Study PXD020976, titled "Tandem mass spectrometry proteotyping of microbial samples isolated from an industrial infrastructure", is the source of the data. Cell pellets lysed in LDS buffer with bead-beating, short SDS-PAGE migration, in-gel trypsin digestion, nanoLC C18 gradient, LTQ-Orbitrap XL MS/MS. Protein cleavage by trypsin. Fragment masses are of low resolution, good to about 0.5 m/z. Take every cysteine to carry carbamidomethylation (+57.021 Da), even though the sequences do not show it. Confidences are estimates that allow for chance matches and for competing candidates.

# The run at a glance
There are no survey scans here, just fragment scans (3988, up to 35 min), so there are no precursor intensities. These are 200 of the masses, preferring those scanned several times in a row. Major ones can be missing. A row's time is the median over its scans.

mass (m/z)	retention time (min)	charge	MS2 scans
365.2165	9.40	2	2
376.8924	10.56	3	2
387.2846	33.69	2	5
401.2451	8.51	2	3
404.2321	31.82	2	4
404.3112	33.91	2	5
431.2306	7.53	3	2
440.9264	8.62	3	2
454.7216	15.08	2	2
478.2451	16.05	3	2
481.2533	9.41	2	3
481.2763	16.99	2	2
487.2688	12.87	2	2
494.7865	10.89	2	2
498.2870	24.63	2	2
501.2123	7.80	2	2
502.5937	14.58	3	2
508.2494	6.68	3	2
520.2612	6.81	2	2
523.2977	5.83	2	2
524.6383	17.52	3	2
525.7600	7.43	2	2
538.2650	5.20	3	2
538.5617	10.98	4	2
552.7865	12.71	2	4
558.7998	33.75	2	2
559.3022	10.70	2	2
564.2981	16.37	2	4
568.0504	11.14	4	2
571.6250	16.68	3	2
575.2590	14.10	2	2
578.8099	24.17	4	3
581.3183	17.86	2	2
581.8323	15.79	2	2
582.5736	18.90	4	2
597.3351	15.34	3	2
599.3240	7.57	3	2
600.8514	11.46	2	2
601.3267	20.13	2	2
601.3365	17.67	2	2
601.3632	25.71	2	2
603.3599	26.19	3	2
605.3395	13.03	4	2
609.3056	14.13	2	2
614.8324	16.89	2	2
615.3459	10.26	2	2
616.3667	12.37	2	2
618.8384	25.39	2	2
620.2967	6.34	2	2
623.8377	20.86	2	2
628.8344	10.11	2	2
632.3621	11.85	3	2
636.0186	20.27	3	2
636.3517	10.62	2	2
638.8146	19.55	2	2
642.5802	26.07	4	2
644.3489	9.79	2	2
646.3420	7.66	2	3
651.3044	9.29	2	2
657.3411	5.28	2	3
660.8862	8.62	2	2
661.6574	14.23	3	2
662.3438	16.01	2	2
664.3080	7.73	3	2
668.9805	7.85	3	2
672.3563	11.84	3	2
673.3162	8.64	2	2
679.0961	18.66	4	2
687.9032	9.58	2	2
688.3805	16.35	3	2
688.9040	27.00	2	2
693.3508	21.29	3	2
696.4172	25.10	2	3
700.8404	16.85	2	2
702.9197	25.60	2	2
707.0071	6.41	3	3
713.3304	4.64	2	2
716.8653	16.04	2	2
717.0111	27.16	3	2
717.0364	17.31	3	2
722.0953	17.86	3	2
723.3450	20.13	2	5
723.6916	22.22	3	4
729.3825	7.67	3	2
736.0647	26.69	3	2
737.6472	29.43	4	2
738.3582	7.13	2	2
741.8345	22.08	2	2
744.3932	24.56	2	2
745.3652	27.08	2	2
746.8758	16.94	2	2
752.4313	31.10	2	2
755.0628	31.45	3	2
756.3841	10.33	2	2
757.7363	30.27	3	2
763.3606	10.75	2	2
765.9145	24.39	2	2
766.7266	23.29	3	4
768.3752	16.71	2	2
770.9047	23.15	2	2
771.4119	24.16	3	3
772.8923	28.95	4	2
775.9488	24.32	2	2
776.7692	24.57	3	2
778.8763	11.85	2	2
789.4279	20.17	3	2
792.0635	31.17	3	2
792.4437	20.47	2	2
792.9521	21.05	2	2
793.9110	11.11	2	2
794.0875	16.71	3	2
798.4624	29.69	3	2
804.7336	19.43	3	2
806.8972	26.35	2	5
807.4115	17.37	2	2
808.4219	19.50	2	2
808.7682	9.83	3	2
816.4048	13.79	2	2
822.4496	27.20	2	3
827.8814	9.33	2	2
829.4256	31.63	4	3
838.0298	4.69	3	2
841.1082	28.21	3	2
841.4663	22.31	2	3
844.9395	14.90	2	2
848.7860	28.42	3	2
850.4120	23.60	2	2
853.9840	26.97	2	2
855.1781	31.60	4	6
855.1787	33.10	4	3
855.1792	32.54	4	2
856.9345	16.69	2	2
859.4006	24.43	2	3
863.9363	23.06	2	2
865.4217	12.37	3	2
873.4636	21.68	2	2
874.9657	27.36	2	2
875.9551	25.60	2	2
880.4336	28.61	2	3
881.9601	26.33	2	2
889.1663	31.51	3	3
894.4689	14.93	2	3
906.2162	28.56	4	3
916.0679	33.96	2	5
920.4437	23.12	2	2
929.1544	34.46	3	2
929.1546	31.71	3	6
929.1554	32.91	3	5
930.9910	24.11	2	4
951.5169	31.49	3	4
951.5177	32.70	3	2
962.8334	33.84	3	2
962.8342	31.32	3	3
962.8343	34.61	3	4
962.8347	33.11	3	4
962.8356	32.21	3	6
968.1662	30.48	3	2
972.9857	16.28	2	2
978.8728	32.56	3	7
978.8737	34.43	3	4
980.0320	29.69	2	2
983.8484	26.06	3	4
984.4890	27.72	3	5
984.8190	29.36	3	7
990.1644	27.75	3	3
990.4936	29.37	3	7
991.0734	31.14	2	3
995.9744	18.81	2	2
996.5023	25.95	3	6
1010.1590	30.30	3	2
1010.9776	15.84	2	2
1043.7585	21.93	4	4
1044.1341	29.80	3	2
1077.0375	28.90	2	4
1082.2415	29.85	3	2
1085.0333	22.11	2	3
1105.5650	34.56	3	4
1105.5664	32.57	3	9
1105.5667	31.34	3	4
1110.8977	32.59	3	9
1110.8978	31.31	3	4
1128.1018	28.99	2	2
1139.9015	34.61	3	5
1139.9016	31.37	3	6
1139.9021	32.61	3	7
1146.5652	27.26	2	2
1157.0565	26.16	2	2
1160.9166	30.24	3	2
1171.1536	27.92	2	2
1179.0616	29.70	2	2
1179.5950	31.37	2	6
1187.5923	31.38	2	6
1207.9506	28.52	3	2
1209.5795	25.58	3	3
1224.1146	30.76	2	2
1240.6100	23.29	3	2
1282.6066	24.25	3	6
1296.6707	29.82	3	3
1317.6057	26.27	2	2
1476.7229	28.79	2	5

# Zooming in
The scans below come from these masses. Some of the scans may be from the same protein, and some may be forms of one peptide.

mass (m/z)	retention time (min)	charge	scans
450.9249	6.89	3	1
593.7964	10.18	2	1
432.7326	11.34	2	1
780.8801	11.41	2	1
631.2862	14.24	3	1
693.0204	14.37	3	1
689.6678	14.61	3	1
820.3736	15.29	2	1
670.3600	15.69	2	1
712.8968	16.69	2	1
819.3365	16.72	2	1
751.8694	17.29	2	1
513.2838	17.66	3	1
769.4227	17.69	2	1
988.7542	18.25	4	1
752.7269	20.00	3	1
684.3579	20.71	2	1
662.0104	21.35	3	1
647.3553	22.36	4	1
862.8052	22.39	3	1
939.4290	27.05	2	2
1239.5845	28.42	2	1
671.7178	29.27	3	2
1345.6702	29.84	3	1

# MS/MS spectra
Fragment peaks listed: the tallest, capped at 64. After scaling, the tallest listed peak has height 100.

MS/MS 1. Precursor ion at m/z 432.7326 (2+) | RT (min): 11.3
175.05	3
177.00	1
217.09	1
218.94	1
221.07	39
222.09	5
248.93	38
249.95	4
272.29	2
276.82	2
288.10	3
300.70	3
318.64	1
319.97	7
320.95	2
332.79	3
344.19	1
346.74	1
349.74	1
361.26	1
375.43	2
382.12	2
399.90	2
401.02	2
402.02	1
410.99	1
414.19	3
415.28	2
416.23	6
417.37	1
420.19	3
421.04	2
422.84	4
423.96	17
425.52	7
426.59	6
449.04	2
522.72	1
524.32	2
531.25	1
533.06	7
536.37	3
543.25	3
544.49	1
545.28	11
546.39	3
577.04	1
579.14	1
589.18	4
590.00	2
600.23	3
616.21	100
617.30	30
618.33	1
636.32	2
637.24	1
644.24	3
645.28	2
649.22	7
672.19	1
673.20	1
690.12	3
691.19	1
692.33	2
Identified fragments: {"175.05": "y(1)+ +R", "288.10": "y(2)+ +I", "416.23": "y(3)+ +Q", "545.28": "y(4)+ +E", "616.21": "y(5)+ +A", "248.93": "b(2)+ +TF", "319.97": "b(3)+ +A", "690.12": "b(6)+ +EQI", "221.07": "a(2)+", "423.96": "prec-H2O++", "417.37": "y(3)+ iso1", "546.39": "y(4)+ iso1", "617.30": "y(5)+ iso1", "691.19": "b(6)+ iso1"}
Candidate: TFAEQIR 98%

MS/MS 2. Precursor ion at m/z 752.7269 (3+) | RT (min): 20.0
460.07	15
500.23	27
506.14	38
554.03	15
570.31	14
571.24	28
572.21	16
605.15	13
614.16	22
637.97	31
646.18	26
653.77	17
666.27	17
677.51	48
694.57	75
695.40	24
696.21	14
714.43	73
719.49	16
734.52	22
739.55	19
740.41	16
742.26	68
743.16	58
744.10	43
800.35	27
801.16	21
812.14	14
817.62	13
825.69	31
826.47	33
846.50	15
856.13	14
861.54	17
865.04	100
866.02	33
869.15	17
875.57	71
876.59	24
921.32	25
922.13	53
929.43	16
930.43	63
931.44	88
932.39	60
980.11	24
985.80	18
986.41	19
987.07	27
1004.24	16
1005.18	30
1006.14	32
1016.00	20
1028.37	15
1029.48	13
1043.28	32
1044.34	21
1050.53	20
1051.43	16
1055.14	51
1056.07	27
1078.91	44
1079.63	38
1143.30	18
Identified fragments: {"506.14": "y(4)+", "605.15": "y(5)+ +V", "742.26": "y(6)+ +H", "614.16": "y(10)++", "646.18": "b(5)+", "1028.37": "b(9)+", "1143.30": "b(10)+ +D", "825.69": "b(14)++", "875.57": "b(15)++ +V", "1055.14": "b(18)++ +PYV"}
Candidate: DRFNIPVADDQLEHVPYVK with an M+1 precursor 90%

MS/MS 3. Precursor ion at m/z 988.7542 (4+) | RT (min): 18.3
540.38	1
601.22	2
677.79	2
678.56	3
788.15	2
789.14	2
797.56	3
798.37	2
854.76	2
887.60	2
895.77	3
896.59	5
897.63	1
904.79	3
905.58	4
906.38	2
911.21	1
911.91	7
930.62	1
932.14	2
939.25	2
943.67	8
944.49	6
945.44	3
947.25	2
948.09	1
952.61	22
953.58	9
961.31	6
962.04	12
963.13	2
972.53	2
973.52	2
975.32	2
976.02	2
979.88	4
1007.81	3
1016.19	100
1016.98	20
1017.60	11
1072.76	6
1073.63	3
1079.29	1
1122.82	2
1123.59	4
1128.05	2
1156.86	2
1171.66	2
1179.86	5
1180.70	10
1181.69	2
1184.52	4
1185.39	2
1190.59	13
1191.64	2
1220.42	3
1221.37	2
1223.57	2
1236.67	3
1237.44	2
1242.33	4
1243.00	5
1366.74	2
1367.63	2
Identified fragments: {"1016.19": "y(17)++", "1072.76": "y(18)++ +I", "1366.74": "y(23)++", "1190.59": "y(31)+++", "797.56": "b(15)++", "973.52": "b(10)-NH3+", "952.61": "b(18)-H2O++ or b(26)-H2O+++"}
Candidate: INGVTSPLHAETPYINTIPVENQDRIPGNQEIEHR 90%

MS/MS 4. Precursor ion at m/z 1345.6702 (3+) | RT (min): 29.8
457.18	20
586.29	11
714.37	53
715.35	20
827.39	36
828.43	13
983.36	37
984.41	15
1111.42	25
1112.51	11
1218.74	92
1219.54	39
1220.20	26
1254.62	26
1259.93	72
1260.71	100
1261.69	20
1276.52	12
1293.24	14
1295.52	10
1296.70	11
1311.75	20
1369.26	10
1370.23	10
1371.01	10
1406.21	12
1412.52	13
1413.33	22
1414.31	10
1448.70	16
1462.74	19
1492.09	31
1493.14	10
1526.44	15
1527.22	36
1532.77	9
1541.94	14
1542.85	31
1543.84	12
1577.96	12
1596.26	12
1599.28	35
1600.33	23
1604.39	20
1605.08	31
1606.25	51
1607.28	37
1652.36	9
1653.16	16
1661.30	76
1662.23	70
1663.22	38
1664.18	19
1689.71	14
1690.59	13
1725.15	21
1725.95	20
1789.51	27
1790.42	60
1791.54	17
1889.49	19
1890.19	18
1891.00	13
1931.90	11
Identified fragments: {"457.18": "y(4)+", "586.29": "y(5)+ +E", "714.37": "y(7)+ +GA", "827.39": "y(8)+ +I", "983.36": "y(10)+ +GV", "1111.42": "y(11)+ +Q", "1295.52": "y(13)+ +AL", "1218.74": "y(22)++", "1276.52": "y(23)++ +D", "1311.75": "y(24)++ +A", "1369.26": "y(25)++ +D", "1412.52": "y(26)++ +S", "1448.70": "y(27)++ +A", "1492.09": "y(28)++ +S", "1541.94": "y(29)++ +T", "1577.96": "y(30)++ +A", "1606.25": "y(31)++ +G", "1889.49": "y(36)++", "1259.93": "y(36)+++", "1406.21": "b(27)++", "1462.74": "b(28)++ +L", "1527.22": "b(29)++ +Q", "1605.08": "b(31)++ +GV", "1661.30": "b(32)++ +I", "1689.71": "b(33)++ +G", "1725.15": "b(34)++ +A", "1652.36": "b(32)-H2O++", "715.35": "y(7)+ iso1", "828.43": "y(8)+ iso1", "984.41": "y(10)+ iso1", "1112.51": "y(11)+ iso1"}
Candidate: SAVPEQVLGATSASDADPQETKEWLEALQGVIGAEGPQR 99%

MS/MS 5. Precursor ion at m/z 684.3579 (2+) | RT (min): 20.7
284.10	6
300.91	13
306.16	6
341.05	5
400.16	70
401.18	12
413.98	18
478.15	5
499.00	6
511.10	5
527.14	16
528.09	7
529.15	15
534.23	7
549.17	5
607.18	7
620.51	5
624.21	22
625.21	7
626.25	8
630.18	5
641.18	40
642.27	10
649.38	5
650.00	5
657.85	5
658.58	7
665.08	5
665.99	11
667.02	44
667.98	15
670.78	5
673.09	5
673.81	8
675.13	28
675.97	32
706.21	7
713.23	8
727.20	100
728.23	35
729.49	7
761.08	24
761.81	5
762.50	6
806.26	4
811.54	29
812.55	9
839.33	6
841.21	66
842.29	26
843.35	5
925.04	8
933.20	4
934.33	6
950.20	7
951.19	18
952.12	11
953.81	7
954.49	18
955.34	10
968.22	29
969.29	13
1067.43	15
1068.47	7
Identified fragments: {"400.16": "y(3)+ +PQR", "529.15": "y(4)+ +E", "630.18": "y(5)+ +T", "727.20": "y(6)+ +P", "841.21": "y(7)+ +N", "954.49": "y(8)+ +L", "1067.43": "y(9)+ +L", "534.23": "y(9)++", "300.91": "b(2)+ +WN", "413.98": "b(3)+ +L", "527.14": "b(4)+ +L", "641.18": "b(5)+ +N", "839.33": "b(7)+ +PT", "968.22": "b(8)+ +E", "511.10": "y(4)-H2O+", "284.10": "b(2)-NH3+", "624.21": "b(5)-NH3+", "950.20": "b(8)-H2O+", "951.19": "b(8)-NH3+", "675.13": "prec-H2O++", "401.18": "y(3)+ iso1", "528.09": "b(4)+ iso1", "625.21": "b(5)-NH3+ iso1", "642.27": "b(5)+ iso1", "728.23": "y(6)+ iso1", "842.29": "y(7)+ iso1", "952.12": "b(8)-NH3+ iso1", "955.34": "y(8)+ iso1", "969.29": "b(8)+ iso1", "1068.47": "y(9)+ iso1"}
Candidate: WNLLNPTEPQR 99%

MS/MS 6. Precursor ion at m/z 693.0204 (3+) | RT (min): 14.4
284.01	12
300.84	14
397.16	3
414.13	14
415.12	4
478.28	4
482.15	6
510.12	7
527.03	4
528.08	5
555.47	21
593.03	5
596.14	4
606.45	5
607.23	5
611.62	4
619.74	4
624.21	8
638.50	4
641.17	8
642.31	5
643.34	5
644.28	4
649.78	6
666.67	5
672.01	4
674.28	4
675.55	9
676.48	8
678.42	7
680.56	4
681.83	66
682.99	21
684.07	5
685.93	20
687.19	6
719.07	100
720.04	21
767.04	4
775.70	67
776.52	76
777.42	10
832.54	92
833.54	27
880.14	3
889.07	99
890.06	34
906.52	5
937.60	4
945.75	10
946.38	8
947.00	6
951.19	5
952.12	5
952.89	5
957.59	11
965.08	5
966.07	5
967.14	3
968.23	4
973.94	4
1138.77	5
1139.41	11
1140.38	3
Compared with scan 5, the neutral mass is about 709.34 Da heavier. Recurring here: that scan's b(2)+, b(3)+, b(4)+, b(5)+ and b(8)+. Shifted by that mass, divided by the ion's charge: that scan's y(9)++ to 889.07 (y(15)++ here).
Identified fragments: {"619.74": "y(10)++", "719.07": "y(12)++ +PT", "775.70": "y(13)++ +N", "832.54": "y(14)++ +L", "889.07": "y(15)++ +L", "945.75": "y(16)++ +N", "300.84": "b(2)+ +WN", "414.13": "b(3)+ +L", "527.03": "b(4)+ +L", "641.17": "b(5)+ +N", "968.23": "b(8)+ +PTE", "675.55": "b(11)++ +PQR", "966.07": "b(16)++", "284.01": "b(2)-NH3+", "510.12": "b(4)-NH3+", "624.21": "b(5)-NH3+", "555.47": "y(9)++ or y(14)+++", "415.12": "b(3)+ iso1"}
Candidate: WNLLNPTEPQRESHVEK 99%

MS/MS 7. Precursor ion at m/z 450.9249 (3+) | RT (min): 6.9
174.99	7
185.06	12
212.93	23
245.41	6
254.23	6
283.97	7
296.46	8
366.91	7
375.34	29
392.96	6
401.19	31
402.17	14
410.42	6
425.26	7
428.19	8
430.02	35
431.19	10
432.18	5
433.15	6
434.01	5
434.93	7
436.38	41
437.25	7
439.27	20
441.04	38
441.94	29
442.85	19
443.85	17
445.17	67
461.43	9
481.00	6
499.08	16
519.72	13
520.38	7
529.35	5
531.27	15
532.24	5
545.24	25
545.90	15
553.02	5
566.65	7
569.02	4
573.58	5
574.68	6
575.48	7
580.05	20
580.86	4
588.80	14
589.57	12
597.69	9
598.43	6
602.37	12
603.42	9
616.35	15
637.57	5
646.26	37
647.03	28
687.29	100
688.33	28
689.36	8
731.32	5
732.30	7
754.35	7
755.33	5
Identified fragments: {"174.99": "y(1)+ +R", "430.02": "y(4)+ +PAS", "531.27": "y(5)+ +T", "731.32": "y(7)+ +EA", "519.72": "y(10)++ +PPL", "597.69": "y(11)++ +R", "375.34": "b(6)++", "461.43": "b(8)++ +AT", "545.24": "b(10)++ +PA", "580.05": "b(11)-H2O++", "588.80": "b(11)++ or y(11)-H2O++", "602.37": "y(6)+ or b(5)-H2O+", "445.17": "prec-H2O+++", "431.19": "y(4)+ iso1", "532.24": "y(5)+ iso1"}
Candidate: RRPPLEATPASR 99%

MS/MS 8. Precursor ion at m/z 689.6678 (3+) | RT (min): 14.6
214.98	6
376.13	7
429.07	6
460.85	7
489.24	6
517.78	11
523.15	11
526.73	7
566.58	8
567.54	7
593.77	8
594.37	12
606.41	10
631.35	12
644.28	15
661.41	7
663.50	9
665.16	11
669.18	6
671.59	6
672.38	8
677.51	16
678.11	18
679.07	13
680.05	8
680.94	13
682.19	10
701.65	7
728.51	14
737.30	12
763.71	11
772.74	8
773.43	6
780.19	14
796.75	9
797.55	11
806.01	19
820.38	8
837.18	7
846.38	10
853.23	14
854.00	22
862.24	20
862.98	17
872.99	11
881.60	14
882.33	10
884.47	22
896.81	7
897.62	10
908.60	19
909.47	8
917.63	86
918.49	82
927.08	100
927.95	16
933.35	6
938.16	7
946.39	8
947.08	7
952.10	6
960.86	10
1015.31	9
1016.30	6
Identified fragments: {"376.13": "y(4)+", "523.15": "y(5)+ +F", "594.37": "y(6)+ +A", "665.16": "y(7)+ +A", "780.19": "y(8)+ +D", "526.73": "y(12)++", "806.01": "y(17)++", "862.24": "y(18)++ +I", "927.08": "y(19)++ +E", "214.98": "b(2)+ +TL", "1015.31": "b(9)+", "593.77": "b(12)++ +GGG", "644.28": "b(13)++ +T", "701.65": "b(14)++ +D", "737.30": "b(15)++ +A", "772.74": "b(16)++ +A", "846.38": "b(17)++ +F", "882.33": "b(18)++ +A", "917.63": "b(19)++ +A", "960.86": "b(20)++ +S", "489.24": "y(11)-H2O++", "669.18": "b(6)-H2O+", "728.51": "b(15)-H2O++", "872.99": "b(18)-H2O++", "908.60": "b(19)-H2O++", "952.10": "b(20)-H2O++", "1016.30": "b(9)+ iso1"}
Candidate: TLEIDDKAEGGGTDAAFAASK 99%

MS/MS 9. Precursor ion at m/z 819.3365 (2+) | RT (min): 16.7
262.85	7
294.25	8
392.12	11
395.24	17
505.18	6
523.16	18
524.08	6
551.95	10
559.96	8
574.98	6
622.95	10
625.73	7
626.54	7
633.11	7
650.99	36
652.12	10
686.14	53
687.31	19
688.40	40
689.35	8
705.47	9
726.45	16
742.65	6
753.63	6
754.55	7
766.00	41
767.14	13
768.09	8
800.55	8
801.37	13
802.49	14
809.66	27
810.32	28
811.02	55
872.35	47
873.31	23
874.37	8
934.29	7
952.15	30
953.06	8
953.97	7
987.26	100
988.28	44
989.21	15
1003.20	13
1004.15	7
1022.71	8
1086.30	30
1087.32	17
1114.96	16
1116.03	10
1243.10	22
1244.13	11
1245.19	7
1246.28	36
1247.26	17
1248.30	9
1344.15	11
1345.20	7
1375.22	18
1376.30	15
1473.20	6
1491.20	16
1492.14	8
Identified fragments: {"395.24": "y(3)+ +TFK", "523.16": "y(4)+ +Q", "686.14": "y(5)+ +Y", "872.35": "y(7)+ +GE", "987.26": "y(8)+ +D", "1086.30": "y(9)+ +V", "1246.28": "y(10)+ +C", "1375.22": "y(11)+ +E", "688.40": "y(11)++", "753.63": "y(12)++ +M", "262.85": "b(2)+ +MM", "392.12": "b(3)+ +E", "551.95": "b(4)+ +C", "650.99": "b(5)+ +V", "766.00": "b(6)+ +D", "952.15": "b(8)+ +GE", "1114.96": "b(9)+ +Y", "1243.10": "b(10)+ +Q", "1344.15": "b(11)+ +T", "1491.20": "b(12)+ +F", "505.18": "y(4)-H2O+", "633.11": "b(5)-H2O+", "934.29": "b(8)-H2O+", "1473.20": "b(12)-H2O+", "622.95": "a(5)+", "810.32": "prec-H2O++", "811.02": "prec-NH3++", "652.12": "b(5)+ iso1", "687.31": "y(5)+ iso1", "767.14": "b(6)+ iso1", "873.31": "y(7)+ iso1", "953.06": "b(8)+ iso1", "988.28": "y(8)+ iso1", "1087.32": "y(9)+ iso1", "1116.03": "b(9)+ iso1", "1244.13": "b(10)+ iso1", "1247.26": "y(10)+ iso1", "1345.20": "b(11)+ iso1", "1376.30": "y(11)+ iso1", "1492.14": "b(12)+ iso1"}
Candidate: MMECVDGEYQTFK 99%

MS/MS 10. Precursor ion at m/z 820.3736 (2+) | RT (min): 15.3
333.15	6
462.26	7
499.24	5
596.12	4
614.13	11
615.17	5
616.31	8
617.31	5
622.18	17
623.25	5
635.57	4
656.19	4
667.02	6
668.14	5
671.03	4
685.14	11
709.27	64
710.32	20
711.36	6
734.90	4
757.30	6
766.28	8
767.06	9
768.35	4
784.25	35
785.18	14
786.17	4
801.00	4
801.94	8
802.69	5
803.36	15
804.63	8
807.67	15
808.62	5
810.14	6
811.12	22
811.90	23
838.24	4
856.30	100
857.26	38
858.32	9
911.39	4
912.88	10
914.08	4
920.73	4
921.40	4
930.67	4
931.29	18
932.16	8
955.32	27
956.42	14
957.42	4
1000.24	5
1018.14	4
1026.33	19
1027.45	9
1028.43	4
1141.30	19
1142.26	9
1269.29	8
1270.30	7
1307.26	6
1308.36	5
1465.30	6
Identified fragments: {"333.15": "y(3)+ +GTR", "622.18": "y(5)+ +CE", "709.27": "y(6)+ +S", "856.30": "y(7)+ +F", "955.32": "y(8)+ +V", "1026.33": "y(9)+ +A", "1141.30": "y(10)+ +D", "499.24": "b(5)+", "614.13": "b(6)+ +D", "685.14": "b(7)+ +A", "784.25": "b(8)+ +V", "931.29": "b(9)+ +F", "838.24": "y(7)-H2O+", "596.12": "b(6)-H2O+", "766.28": "b(8)-H2O+", "811.12": "prec-H2O++", "615.17": "b(6)+ iso1", "623.25": "y(5)+ iso1", "710.32": "y(6)+ iso1", "785.18": "b(8)+ iso1", "857.26": "y(7)+ iso1", "932.16": "b(9)+ iso1", "956.42": "y(8)+ iso1", "1027.45": "y(9)+ iso1", "1142.26": "y(10)+ iso1"}
Candidate: LGAEQDAVFSCEGTR 99%

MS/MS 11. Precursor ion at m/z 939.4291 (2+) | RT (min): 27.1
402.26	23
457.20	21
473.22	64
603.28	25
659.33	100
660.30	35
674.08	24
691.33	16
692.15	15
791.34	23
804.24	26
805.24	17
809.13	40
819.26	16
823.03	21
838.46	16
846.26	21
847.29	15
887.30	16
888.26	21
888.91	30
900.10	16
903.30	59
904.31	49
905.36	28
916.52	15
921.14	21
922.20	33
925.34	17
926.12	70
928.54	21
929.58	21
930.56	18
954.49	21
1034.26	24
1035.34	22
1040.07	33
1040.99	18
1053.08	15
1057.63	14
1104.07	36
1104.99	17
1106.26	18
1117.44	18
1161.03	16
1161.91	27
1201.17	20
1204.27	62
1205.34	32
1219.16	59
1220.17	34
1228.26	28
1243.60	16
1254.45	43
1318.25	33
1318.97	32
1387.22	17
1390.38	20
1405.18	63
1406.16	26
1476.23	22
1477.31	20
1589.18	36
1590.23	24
Identified fragments: {"473.22": "y(4)+", "659.33": "y(5)+ +W", "887.30": "y(7)+ +DI", "1117.44": "y(9)+ +DD", "1204.27": "y(10)+ +S", "1390.38": "y(11)+ +W", "838.46": "y(14)++ +VAD", "674.08": "b(6)+", "1106.26": "b(10)+", "1219.16": "b(11)+ +I", "1405.18": "b(12)+ +W", "1476.23": "b(13)+ +A", "1201.17": "b(11)-H2O+", "1387.22": "b(12)-H2O+", "660.30": "y(5)+ iso1", "1205.34": "y(10)+ iso1", "1220.17": "b(11)+ iso1", "1406.16": "b(12)+ iso1", "1477.31": "b(13)+ iso1"}
Candidate: AMVADWSDDDIWALNR 99%

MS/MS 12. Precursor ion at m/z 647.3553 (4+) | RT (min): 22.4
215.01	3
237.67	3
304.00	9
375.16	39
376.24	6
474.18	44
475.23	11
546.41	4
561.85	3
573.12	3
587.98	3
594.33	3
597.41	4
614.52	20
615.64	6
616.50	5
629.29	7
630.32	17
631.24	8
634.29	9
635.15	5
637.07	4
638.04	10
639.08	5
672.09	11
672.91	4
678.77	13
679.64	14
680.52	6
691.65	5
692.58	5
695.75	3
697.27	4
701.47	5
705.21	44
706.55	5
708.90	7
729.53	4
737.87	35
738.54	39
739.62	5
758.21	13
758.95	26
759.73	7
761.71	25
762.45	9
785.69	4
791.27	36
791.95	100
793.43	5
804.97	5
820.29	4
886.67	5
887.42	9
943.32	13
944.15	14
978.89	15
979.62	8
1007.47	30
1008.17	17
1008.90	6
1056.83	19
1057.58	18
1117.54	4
Identified fragments: {"304.00": "y(2)+ +ER", "375.16": "y(3)+ +A", "474.18": "y(4)+ +V", "237.67": "y(4)++", "630.32": "y(6)+ +GV", "701.47": "y(7)+ +A", "1057.58": "y(10)+ +DKI", "614.52": "y(12)++ +GL", "678.77": "y(13)++ +E", "215.01": "b(2)+ +TL", "1117.54": "b(11)+", "708.90": "b(14)++ +IEG", "887.42": "b(17)++ +LDK", "943.32": "b(18)++ +I", "978.89": "b(19)++ +A", "1007.47": "b(20)++ +G", "1056.83": "b(21)++ +V", "705.21": "b(21)+++", "738.54": "b(22)+++ +V", "376.24": "y(3)+ iso1", "475.23": "y(4)+ iso1", "631.24": "y(6)+ iso1"}
Candidate: TLVSIESGSKDIEGLDKIAGVVAER 99%

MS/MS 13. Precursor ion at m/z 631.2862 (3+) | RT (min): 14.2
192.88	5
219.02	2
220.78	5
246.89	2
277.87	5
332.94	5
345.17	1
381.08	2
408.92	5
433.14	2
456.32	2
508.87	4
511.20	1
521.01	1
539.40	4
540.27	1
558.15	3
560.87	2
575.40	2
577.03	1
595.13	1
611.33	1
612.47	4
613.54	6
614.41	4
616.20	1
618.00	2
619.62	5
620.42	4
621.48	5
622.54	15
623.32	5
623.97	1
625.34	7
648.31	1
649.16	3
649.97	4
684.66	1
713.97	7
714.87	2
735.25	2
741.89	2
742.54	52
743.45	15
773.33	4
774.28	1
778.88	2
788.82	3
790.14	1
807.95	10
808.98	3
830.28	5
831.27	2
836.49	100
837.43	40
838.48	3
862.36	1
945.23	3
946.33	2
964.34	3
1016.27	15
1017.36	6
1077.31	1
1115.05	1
Identified fragments: {"613.54": "y(11)++", "649.16": "y(12)++ +A", "713.97": "y(13)++ +E", "742.54": "y(14)++ +G", "807.95": "y(15)++ +M", "836.49": "y(16)++ +G", "220.78": "b(2)+ +GY", "277.87": "b(3)+ +G", "408.92": "b(4)+ +M", "192.88": "a(2)+", "625.34": "prec-H2O+++"}
Candidate: GYGMGEAGEAMNIAHQQK 99%

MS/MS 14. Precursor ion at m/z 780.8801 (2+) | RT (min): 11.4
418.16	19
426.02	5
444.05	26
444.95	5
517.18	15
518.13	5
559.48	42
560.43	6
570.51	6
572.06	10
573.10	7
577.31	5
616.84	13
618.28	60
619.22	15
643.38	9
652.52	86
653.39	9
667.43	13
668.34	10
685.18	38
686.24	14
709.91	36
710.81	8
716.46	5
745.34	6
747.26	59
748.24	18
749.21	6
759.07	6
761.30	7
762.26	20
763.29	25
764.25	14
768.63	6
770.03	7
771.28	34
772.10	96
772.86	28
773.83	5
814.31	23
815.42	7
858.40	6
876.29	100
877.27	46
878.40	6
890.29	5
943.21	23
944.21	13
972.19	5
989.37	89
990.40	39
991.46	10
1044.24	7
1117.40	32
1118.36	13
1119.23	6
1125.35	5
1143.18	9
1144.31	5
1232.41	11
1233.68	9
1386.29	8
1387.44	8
Identified fragments: {"418.16": "y(3)+ +NER", "517.18": "y(4)+ +V", "618.28": "y(5)+ +T", "747.26": "y(6)+ +E", "876.29": "y(7)+ +E", "989.37": "y(8)+ +L", "1117.40": "y(9)+ +K", "559.48": "y(9)++", "1232.41": "y(10)+ +D", "616.84": "y(10)++", "652.52": "y(11)++ +A", "709.91": "y(12)++ +D", "745.34": "y(13)++ +A", "444.05": "b(5)+", "572.06": "b(6)+ +K", "685.18": "b(7)+ +L", "814.31": "b(8)+ +E", "943.21": "b(9)+ +E", "1044.24": "b(10)+ +T", "858.40": "y(7)-H2O+", "643.38": "y(11)-H2O++", "426.02": "b(5)-H2O+", "1125.35": "b(11)-H2O+", "772.10": "prec-H2O++", "444.95": "b(5)+ iso1", "518.13": "y(4)+ iso1", "619.22": "y(5)+ iso1", "686.24": "b(7)+ iso1", "748.24": "y(6)+ iso1", "815.42": "b(8)+ iso1", "877.27": "y(7)+ iso1", "944.21": "b(9)+ iso1", "990.40": "y(8)+ iso1", "1118.36": "y(9)+ iso1"}
Candidate: AADADKLEETVNER 99%

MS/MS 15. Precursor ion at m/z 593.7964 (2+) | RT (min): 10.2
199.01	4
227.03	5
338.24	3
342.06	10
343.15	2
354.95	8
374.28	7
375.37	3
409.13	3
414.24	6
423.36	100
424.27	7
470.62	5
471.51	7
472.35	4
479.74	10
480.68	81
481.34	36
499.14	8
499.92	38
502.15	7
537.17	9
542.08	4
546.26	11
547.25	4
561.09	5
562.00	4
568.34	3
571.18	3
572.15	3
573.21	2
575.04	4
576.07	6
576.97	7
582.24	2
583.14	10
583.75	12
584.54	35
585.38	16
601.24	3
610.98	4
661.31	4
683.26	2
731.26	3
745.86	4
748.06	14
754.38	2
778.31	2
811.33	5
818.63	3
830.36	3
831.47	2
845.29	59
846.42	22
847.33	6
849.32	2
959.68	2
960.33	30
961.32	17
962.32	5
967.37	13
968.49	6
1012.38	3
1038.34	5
Identified fragments: {"338.24": "y(2)+ +YR", "409.13": "y(3)+ +A", "546.26": "y(4)+ +H", "661.31": "y(5)+ +D", "748.06": "y(6)+ +S", "845.29": "y(7)+ +P", "423.36": "y(7)++", "960.33": "y(8)+ +D", "480.68": "y(8)++", "537.17": "y(9)++ +I", "227.03": "b(2)+ +LI", "342.06": "b(3)+ +D", "778.31": "b(7)+", "849.32": "b(8)+ +A", "1012.38": "b(9)+ +Y", "731.26": "y(6)-NH3+", "199.01": "a(2)+", "584.54": "prec-H2O++", "547.25": "y(4)+ iso1", "846.42": "y(7)+ iso1", "961.32": "y(8)+ iso1"}
Candidate: LIDPSDHAYR 99%

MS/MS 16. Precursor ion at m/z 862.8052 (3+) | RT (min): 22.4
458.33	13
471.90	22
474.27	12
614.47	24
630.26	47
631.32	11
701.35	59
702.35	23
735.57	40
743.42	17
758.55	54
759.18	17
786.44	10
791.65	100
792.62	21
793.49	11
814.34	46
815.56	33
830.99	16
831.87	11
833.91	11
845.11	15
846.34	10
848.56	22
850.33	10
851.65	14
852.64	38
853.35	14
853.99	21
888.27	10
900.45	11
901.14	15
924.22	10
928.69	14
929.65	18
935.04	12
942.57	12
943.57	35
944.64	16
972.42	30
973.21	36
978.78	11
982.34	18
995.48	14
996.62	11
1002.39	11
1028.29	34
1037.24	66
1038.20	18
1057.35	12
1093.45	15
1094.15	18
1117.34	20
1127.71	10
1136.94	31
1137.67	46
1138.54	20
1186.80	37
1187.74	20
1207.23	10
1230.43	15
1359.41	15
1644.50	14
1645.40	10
Same neutral mass as scan 12, in a different charge state and at about the same time. Recurring here: scan 12's b(11)+, b(18)++, y(4)+, y(6)+, y(7)+ and y(12)++.
Identified fragments: {"474.27": "y(4)+", "630.26": "y(6)+ +GV", "701.35": "y(7)+ +A", "814.34": "y(8)+ +I", "942.57": "y(9)+ +K", "471.90": "y(9)++", "614.47": "y(12)++ +GLD", "735.57": "y(14)++ +IE", "900.45": "y(17)++ +SKD", "972.42": "y(19)++ +SG", "1037.24": "y(20)++ +E", "1093.45": "y(21)++ +I", "1136.94": "y(22)++ +S", "758.55": "y(22)+++", "1186.80": "y(23)++ +V", "791.65": "y(23)+++", "1002.39": "b(10)+", "1117.34": "b(11)+ +D", "1230.43": "b(12)+ +I", "1359.41": "b(13)+ +E", "943.57": "b(18)++", "1057.35": "y(10)+ or b(21)++", "631.32": "y(6)+ iso1", "702.35": "y(7)+ iso1"}
Candidate: TLVSIESGSKDIEGLDKIAGVVAER 99%

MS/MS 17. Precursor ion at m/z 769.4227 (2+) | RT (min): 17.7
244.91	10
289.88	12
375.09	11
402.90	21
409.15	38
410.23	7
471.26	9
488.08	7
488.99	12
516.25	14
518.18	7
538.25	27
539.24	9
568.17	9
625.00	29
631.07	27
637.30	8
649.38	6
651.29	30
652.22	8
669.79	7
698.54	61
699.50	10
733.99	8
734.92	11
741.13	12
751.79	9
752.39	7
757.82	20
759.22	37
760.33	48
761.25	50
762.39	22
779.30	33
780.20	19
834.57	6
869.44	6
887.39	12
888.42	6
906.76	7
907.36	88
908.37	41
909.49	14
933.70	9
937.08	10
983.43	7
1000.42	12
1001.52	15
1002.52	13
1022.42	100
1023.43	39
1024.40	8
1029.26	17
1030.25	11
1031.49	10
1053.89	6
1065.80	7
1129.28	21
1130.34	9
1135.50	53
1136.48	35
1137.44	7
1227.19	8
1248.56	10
Identified fragments: {"409.15": "y(3)+ +YAR", "538.25": "y(4)+ +E", "651.29": "y(5)+ +I", "779.30": "y(6)+ +Q", "907.36": "y(7)+ +K", "1022.42": "y(8)+ +D", "1135.50": "y(9)+ +L", "568.17": "y(9)++", "1248.56": "y(10)+ +L", "625.00": "y(10)++", "698.54": "y(11)++ +F", "733.99": "y(12)++ +A", "516.25": "b(5)+", "759.22": "b(7)+ +DK", "887.39": "b(8)+ +Q", "1000.42": "b(9)+ +I", "869.44": "b(8)-H2O+", "983.43": "b(9)-NH3+", "375.09": "a(4)+", "488.08": "a(5)+", "760.33": "prec-H2O++", "410.23": "y(3)+ iso1", "539.24": "y(4)+ iso1", "652.22": "y(5)+ iso1", "780.20": "y(6)+ iso1", "888.42": "b(8)+ iso1", "908.37": "y(7)+ iso1", "1023.43": "y(8)+ iso1", "1136.48": "y(9)+ iso1"}
Candidate: AAFLLDKQIEYAR 99%

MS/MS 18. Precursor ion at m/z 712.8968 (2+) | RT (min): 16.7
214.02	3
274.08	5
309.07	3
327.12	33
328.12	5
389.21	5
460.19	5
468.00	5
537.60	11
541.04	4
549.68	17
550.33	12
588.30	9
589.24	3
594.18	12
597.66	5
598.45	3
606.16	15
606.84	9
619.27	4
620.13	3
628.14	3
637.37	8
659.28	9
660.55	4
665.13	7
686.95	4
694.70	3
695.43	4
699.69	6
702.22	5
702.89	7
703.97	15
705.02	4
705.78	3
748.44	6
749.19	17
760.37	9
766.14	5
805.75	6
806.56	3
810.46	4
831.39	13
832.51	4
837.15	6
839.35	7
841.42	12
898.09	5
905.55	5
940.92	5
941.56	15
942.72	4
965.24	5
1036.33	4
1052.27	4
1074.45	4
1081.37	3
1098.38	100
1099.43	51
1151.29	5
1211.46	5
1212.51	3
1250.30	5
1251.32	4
Identified fragments: {"274.08": "y(2)+ +VR", "389.21": "y(3)+ +D", "460.19": "y(4)+ +A", "588.30": "y(5)+ +Q", "659.28": "y(6)+ +A", "760.37": "y(7)+ +T", "831.39": "y(8)+ +A", "1098.38": "y(11)+ +PAV", "549.68": "y(11)++", "1211.46": "y(12)+ +I", "606.16": "y(12)++", "214.02": "b(2)+ +NV", "327.12": "b(3)+ +I", "594.18": "b(6)+ +PAV", "309.07": "b(3)-H2O+", "748.44": "b(8)-H2O+", "749.19": "b(8)-NH3+", "637.37": "a(7)+", "703.97": "prec-H2O++", "589.24": "y(5)+ iso1", "832.51": "y(8)+ iso1", "1099.43": "y(11)+ iso1", "1212.51": "y(12)+ iso1"}
Candidate: NVIPAVATAQADVR 99%

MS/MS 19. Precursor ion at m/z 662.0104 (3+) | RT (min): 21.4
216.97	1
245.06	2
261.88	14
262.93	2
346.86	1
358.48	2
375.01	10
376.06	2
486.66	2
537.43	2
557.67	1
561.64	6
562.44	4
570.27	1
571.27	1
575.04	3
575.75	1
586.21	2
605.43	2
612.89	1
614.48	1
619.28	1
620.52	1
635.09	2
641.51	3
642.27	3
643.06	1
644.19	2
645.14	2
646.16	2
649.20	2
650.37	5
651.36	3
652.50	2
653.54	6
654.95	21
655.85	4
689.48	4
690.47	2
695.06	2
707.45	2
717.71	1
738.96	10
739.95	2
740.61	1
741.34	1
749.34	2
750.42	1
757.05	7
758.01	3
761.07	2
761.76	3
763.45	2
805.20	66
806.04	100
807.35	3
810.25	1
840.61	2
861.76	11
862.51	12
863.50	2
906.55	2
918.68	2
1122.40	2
Identified fragments: {"707.45": "y(12)++", "805.20": "y(14)++ +PV", "861.76": "y(15)++ +I", "575.04": "y(15)+++", "918.68": "y(16)++ +N", "261.88": "b(2)+ +FN", "375.01": "b(3)+ +I", "642.27": "b(6)+ +PVA", "376.06": "b(3)+ iso1"}
Candidate: FNIPVADDQLEHVPYVK 99%

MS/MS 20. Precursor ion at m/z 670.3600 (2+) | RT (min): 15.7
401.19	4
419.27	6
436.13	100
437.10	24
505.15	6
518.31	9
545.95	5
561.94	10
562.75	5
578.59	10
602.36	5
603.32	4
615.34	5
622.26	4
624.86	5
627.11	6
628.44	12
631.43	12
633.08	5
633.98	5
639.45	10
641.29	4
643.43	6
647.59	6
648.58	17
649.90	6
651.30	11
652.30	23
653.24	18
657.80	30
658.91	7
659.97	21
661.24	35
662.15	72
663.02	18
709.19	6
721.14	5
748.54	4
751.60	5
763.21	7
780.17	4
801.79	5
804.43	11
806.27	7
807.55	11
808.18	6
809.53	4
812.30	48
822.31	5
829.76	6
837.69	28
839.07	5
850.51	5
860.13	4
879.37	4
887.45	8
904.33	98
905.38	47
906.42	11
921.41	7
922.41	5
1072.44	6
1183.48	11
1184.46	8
Identified fragments: {"436.13": "y(4)+", "652.30": "y(6)+ +TD", "709.19": "y(7)+ +G", "822.31": "y(8)+ +L", "921.41": "y(9)+ +V", "1183.48": "y(11)+ +YV", "518.31": "b(4)+", "631.43": "b(5)+ +L", "904.33": "b(8)+ +GTD", "804.43": "y(8)-H2O+", "401.19": "b(3)-H2O+", "887.45": "b(8)-NH3+", "661.24": "prec-H2O++", "662.15": "prec-NH3++", "437.10": "y(4)+ iso1", "905.38": "b(8)+ iso1", "922.41": "y(9)+ iso1", "1184.46": "y(11)+ iso1"}
Candidate: RYVVLGTDGFGR 99%

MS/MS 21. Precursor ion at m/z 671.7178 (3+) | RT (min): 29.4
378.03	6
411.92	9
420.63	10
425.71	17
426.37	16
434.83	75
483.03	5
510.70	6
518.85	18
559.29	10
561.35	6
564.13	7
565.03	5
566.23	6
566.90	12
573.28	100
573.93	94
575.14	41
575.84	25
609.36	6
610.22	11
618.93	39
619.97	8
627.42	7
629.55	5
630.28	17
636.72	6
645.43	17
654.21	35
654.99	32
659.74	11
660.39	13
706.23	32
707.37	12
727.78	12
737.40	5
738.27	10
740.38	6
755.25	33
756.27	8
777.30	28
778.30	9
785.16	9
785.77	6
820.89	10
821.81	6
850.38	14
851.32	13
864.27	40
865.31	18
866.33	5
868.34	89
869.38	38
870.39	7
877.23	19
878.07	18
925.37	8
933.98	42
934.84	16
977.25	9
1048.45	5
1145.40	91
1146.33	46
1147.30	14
Identified fragments: {"559.29": "y(5)+", "706.23": "y(6)+ +F", "777.30": "y(7)+ +A", "864.27": "y(8)+ +S", "1048.45": "y(10)+ +AL", "1145.40": "y(11)+ +P", "573.28": "y(11)++", "630.28": "y(12)++ +I", "755.25": "b(7)+", "378.03": "b(7)++", "868.34": "b(8)+ +I", "434.83": "b(8)++", "483.03": "b(9)++ +P", "518.85": "b(10)++ +A", "618.93": "b(12)++ +LS", "654.21": "b(13)++ +A", "727.78": "b(14)++ +F", "820.89": "b(16)++ +DA", "877.23": "b(17)++ +L", "933.98": "b(18)++ +L", "738.27": "b(7)-NH3+", "850.38": "b(8)-H2O+", "566.23": "b(11)-H2O++", "645.43": "b(13)-H2O++", "707.37": "y(6)+ iso1", "756.27": "b(7)+ iso1", "778.30": "y(7)+ iso1", "865.31": "y(8)+ iso1", "869.38": "b(8)+ iso1", "1146.33": "y(11)+ iso1"}
Candidate: QKADALQIPALSAFDALLK 99%

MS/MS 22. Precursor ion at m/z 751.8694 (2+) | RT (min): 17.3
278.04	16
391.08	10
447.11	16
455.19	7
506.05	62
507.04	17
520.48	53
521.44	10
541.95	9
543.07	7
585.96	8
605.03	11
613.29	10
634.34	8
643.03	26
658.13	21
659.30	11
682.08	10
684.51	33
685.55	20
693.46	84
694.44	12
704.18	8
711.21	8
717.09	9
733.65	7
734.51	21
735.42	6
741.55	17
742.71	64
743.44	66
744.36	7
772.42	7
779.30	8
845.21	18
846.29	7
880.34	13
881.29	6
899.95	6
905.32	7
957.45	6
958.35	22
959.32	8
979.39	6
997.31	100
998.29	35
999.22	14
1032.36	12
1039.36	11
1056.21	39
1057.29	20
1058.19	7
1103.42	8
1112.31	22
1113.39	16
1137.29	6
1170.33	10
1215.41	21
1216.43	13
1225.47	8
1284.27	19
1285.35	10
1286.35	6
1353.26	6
Identified fragments: {"447.11": "y(4)+", "658.13": "y(6)+ +PN", "997.31": "y(9)+ +PNK", "1112.31": "y(10)+ +D", "1225.47": "y(11)+ +L", "613.29": "y(11)++", "278.04": "b(2)+ +YN", "391.08": "b(3)+ +L", "506.05": "b(4)+ +D", "717.09": "b(6)+ +PN", "845.21": "b(7)+ +K", "1056.21": "b(9)+ +PN", "693.46": "b(12)++ +PMT", "979.39": "y(9)-H2O+", "585.96": "b(5)-NH3+", "1039.36": "b(9)-NH3+", "742.71": "prec-H2O++", "507.04": "b(4)+ iso1", "659.30": "y(6)+ iso1", "846.29": "b(7)+ iso1", "998.29": "y(9)+ iso1", "1057.29": "b(9)+ iso1", "1113.39": "y(10)+ iso1"}
Candidate: YNLDPNKPNPMTV 99%

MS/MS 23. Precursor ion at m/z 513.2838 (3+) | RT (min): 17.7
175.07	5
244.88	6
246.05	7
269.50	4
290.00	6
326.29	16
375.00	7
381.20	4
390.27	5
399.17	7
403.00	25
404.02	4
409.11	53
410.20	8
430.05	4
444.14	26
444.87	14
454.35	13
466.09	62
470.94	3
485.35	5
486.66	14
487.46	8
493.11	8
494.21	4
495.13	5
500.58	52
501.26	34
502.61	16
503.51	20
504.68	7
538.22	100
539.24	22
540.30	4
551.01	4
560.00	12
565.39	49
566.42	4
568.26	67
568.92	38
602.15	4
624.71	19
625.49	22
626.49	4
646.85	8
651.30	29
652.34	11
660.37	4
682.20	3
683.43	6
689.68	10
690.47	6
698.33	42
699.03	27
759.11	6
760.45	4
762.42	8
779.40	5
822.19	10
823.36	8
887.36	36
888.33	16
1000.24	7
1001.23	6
Same neutral mass as scan 17, in a different charge state and at about the same time. Recurring here: that scan's b(8)+, y(3)+, y(4)+, y(5)+, y(6)+, y(9)++, y(10)++ and y(11)++.
Identified fragments: {"175.07": "y(1)+ +R", "246.05": "y(2)+ +A", "409.11": "y(3)+ +Y", "538.22": "y(4)+ +E", "269.50": "y(4)++", "651.30": "y(5)+ +I", "326.29": "y(5)++", "779.40": "y(6)+ +Q", "390.27": "y(6)++", "454.35": "y(7)++ +K", "568.26": "y(9)++ +LD", "624.71": "y(10)++ +L", "698.33": "y(11)++ +F", "466.09": "y(11)+++", "290.00": "b(3)+ +AAF", "403.00": "b(4)+ +L", "887.36": "b(8)+", "444.14": "b(8)++", "500.58": "b(9)++ +I", "565.39": "b(10)++ +E", "646.85": "b(11)++ +Y", "682.20": "b(12)++ +A", "404.02": "b(4)+ iso1", "410.20": "y(3)+ iso1", "539.24": "y(4)+ iso1", "652.34": "y(5)+ iso1", "888.33": "b(8)+ iso1"}
Candidate: AAFLLDKQIEYAR 99%

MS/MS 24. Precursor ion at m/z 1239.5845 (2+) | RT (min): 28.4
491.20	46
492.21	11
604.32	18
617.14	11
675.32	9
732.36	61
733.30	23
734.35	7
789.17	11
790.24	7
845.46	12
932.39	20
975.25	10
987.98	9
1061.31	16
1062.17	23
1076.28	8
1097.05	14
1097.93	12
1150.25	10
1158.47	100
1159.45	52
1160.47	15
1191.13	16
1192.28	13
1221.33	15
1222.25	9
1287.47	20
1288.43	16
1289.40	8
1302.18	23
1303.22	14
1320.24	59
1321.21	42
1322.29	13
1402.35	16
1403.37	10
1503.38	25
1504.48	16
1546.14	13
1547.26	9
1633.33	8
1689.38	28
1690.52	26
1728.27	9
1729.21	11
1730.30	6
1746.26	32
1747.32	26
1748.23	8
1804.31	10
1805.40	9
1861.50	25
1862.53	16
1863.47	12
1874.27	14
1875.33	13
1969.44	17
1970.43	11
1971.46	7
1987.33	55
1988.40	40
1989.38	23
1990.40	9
Identified fragments: {"491.20": "y(5)+", "604.32": "y(6)+ +I", "675.32": "y(7)+ +A", "732.36": "y(8)+ +G", "932.39": "y(10)+ +SL", "1061.31": "y(11)+ +E", "1158.47": "y(12)+ +P", "1287.47": "y(13)+ +E", "1402.35": "y(14)+ +D", "1503.38": "y(15)+ +T", "1689.38": "y(17)+ +GE", "1861.50": "y(19)+ +GD", "987.98": "y(20)++ +L", "1097.05": "y(22)++ +AF", "617.14": "b(5)+", "789.17": "b(7)+ +GD", "975.25": "b(9)+ +GE", "1076.28": "b(10)+ +T", "1191.13": "b(11)+ +D", "1320.24": "b(12)+ +E", "1633.33": "b(15)+ +PES", "845.46": "y(9)+ or y(17)++", "492.21": "y(5)+ iso1", "733.30": "y(8)+ iso1", "790.24": "b(7)+ iso1", "1159.45": "y(12)+ iso1", "1192.28": "b(11)+ iso1", "1288.43": "y(13)+ iso1", "1321.21": "b(12)+ iso1", "1403.37": "y(14)+ iso1", "1504.48": "y(15)+ iso1", "1690.52": "y(17)+ iso1", "1862.53": "y(19)+ iso1"}
Candidate: VWAFLGDGETDEPESLGAIGMAGR 99%

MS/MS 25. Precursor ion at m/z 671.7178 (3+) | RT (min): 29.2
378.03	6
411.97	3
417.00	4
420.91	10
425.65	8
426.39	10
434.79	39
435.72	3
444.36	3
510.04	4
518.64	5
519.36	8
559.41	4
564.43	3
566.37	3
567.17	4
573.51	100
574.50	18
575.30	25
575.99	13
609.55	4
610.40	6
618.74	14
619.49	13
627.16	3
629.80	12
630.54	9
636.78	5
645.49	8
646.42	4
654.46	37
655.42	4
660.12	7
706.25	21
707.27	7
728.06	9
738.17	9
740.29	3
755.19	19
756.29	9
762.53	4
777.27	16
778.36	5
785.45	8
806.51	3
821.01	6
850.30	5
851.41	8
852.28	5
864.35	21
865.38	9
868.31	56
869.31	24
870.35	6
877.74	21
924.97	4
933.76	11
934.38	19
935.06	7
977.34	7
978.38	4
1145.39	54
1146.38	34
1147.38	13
Same precursor as scan 21 and at about the same time. Recurring here: that scan's b(14)++, b(16)++, y(6)+, y(7)+, y(8)+, y(11)+, y(11)++ and y(12)++.
Identified fragments: {"706.25": "y(6)+", "777.27": "y(7)+ +A", "864.35": "y(8)+ +S", "977.34": "y(9)+ +L", "1145.39": "y(11)+ +PA", "573.51": "y(11)++", "629.80": "y(12)++ +I", "627.16": "b(6)+", "755.19": "b(7)+ +Q", "378.03": "b(7)++", "868.31": "b(8)+ +I", "434.79": "b(8)++", "518.64": "b(10)++ +PA", "575.30": "b(11)++ +L", "618.74": "b(12)++ +S", "654.46": "b(13)++ +A", "728.06": "b(14)++ +F", "785.45": "b(15)++ +D", "821.01": "b(16)++ +A", "877.74": "b(17)++ +L", "738.17": "b(7)-NH3+", "850.30": "b(8)-H2O+", "933.76": "b(18)++ or y(18)-H2O++", "707.27": "y(6)+ iso1", "756.29": "b(7)+ iso1", "778.36": "y(7)+ iso1", "865.38": "y(8)+ iso1", "869.31": "b(8)+ iso1", "978.38": "y(9)+ iso1", "1146.38": "y(11)+ iso1"}
Candidate: QKADALQIPALSAFDALLK 99%

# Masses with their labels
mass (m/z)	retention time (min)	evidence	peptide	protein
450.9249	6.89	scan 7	RRPPLEATPASR	Carboxypeptidase G2 (A0A2P4RFL5)
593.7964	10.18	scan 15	LIDPSDHAYR	Carboxypeptidase G2 (A0A2P4RFL5)
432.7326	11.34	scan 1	TFAEQIR	aceE
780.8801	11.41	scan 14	AADADKLEETVNER	Carboxypeptidase G2 (A0A2P4RFL5)
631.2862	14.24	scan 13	GYGMGEAGEAMNIAHQQK	aceE
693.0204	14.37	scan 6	WNLLNPTEPQRESHVEK	aceE
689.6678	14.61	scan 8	TLEIDDKAEGGGTDAAFAASK	Carboxypeptidase G2 (A0A2P4RFL5)
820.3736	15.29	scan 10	LGAEQDAVFSCEGTR	Carboxypeptidase G2 (A0A2P4RFL5)
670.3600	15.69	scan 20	RYVVLGTDGFGR	aceE
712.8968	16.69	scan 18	NVIPAVATAQADVR	Carboxypeptidase G2 (A0A2P4RFL5)
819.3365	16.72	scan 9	MMECVDGEYQTFK	aceE
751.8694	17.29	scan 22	YNLDPNKPNPMTV	aceE
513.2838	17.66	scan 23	AAFLLDKQIEYAR	aceE
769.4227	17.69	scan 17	AAFLLDKQIEYAR	aceE
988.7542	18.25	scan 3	INGVTSPLHAETPYINTIPVENQDRIPGNQEIEHR	aceE
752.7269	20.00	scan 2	DRFNIPVADDQLEHVPYVK with an M+1 precursor	aceE
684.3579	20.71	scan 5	WNLLNPTEPQR	aceE
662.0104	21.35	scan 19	FNIPVADDQLEHVPYVK	aceE
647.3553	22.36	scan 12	TLVSIESGSKDIEGLDKIAGVVAER	Carboxypeptidase G2 (A0A2P4RFL5)
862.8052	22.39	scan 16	TLVSIESGSKDIEGLDKIAGVVAER	Carboxypeptidase G2 (A0A2P4RFL5)
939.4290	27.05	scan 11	AMVADWSDDDIWALNR	aceE
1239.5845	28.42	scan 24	VWAFLGDGETDEPESLGAIGMAGR	aceE
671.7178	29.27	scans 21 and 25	QKADALQIPALSAFDALLK	aceE
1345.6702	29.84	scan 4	SAVPEQVLGATSASDADPQETKEWLEALQGVIGAEGPQR	aceE

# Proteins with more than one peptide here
- Scans 1, 2, 3, 4, 5, 6, 9, 11, 13, 17, 19, 20, 21, 22, 23, 24 and 25: 15 peptides of Pyruvate dehydrogenase E1 component (aceE, A0A7X2HMJ5, Ralstonia pickettii). These scans cover residues 2-88, 232-255, 322-334, 353-368, 400-417, 429-447, 474-492, 783-799, 817-823, 829-840 and 884-896 of its 896 residues.
- Scans 7, 8, 10, 12, 14, 15, 16 and 18: 7 peptides of Carboxypeptidase G2 (cpg2_2, A0A2P4RFL5, Ralstonia pickettii). These scans cover residues 54-78, 88-97, 203-217, 289-302, 306-319, 337-348 and 364-384 of its 436 residues.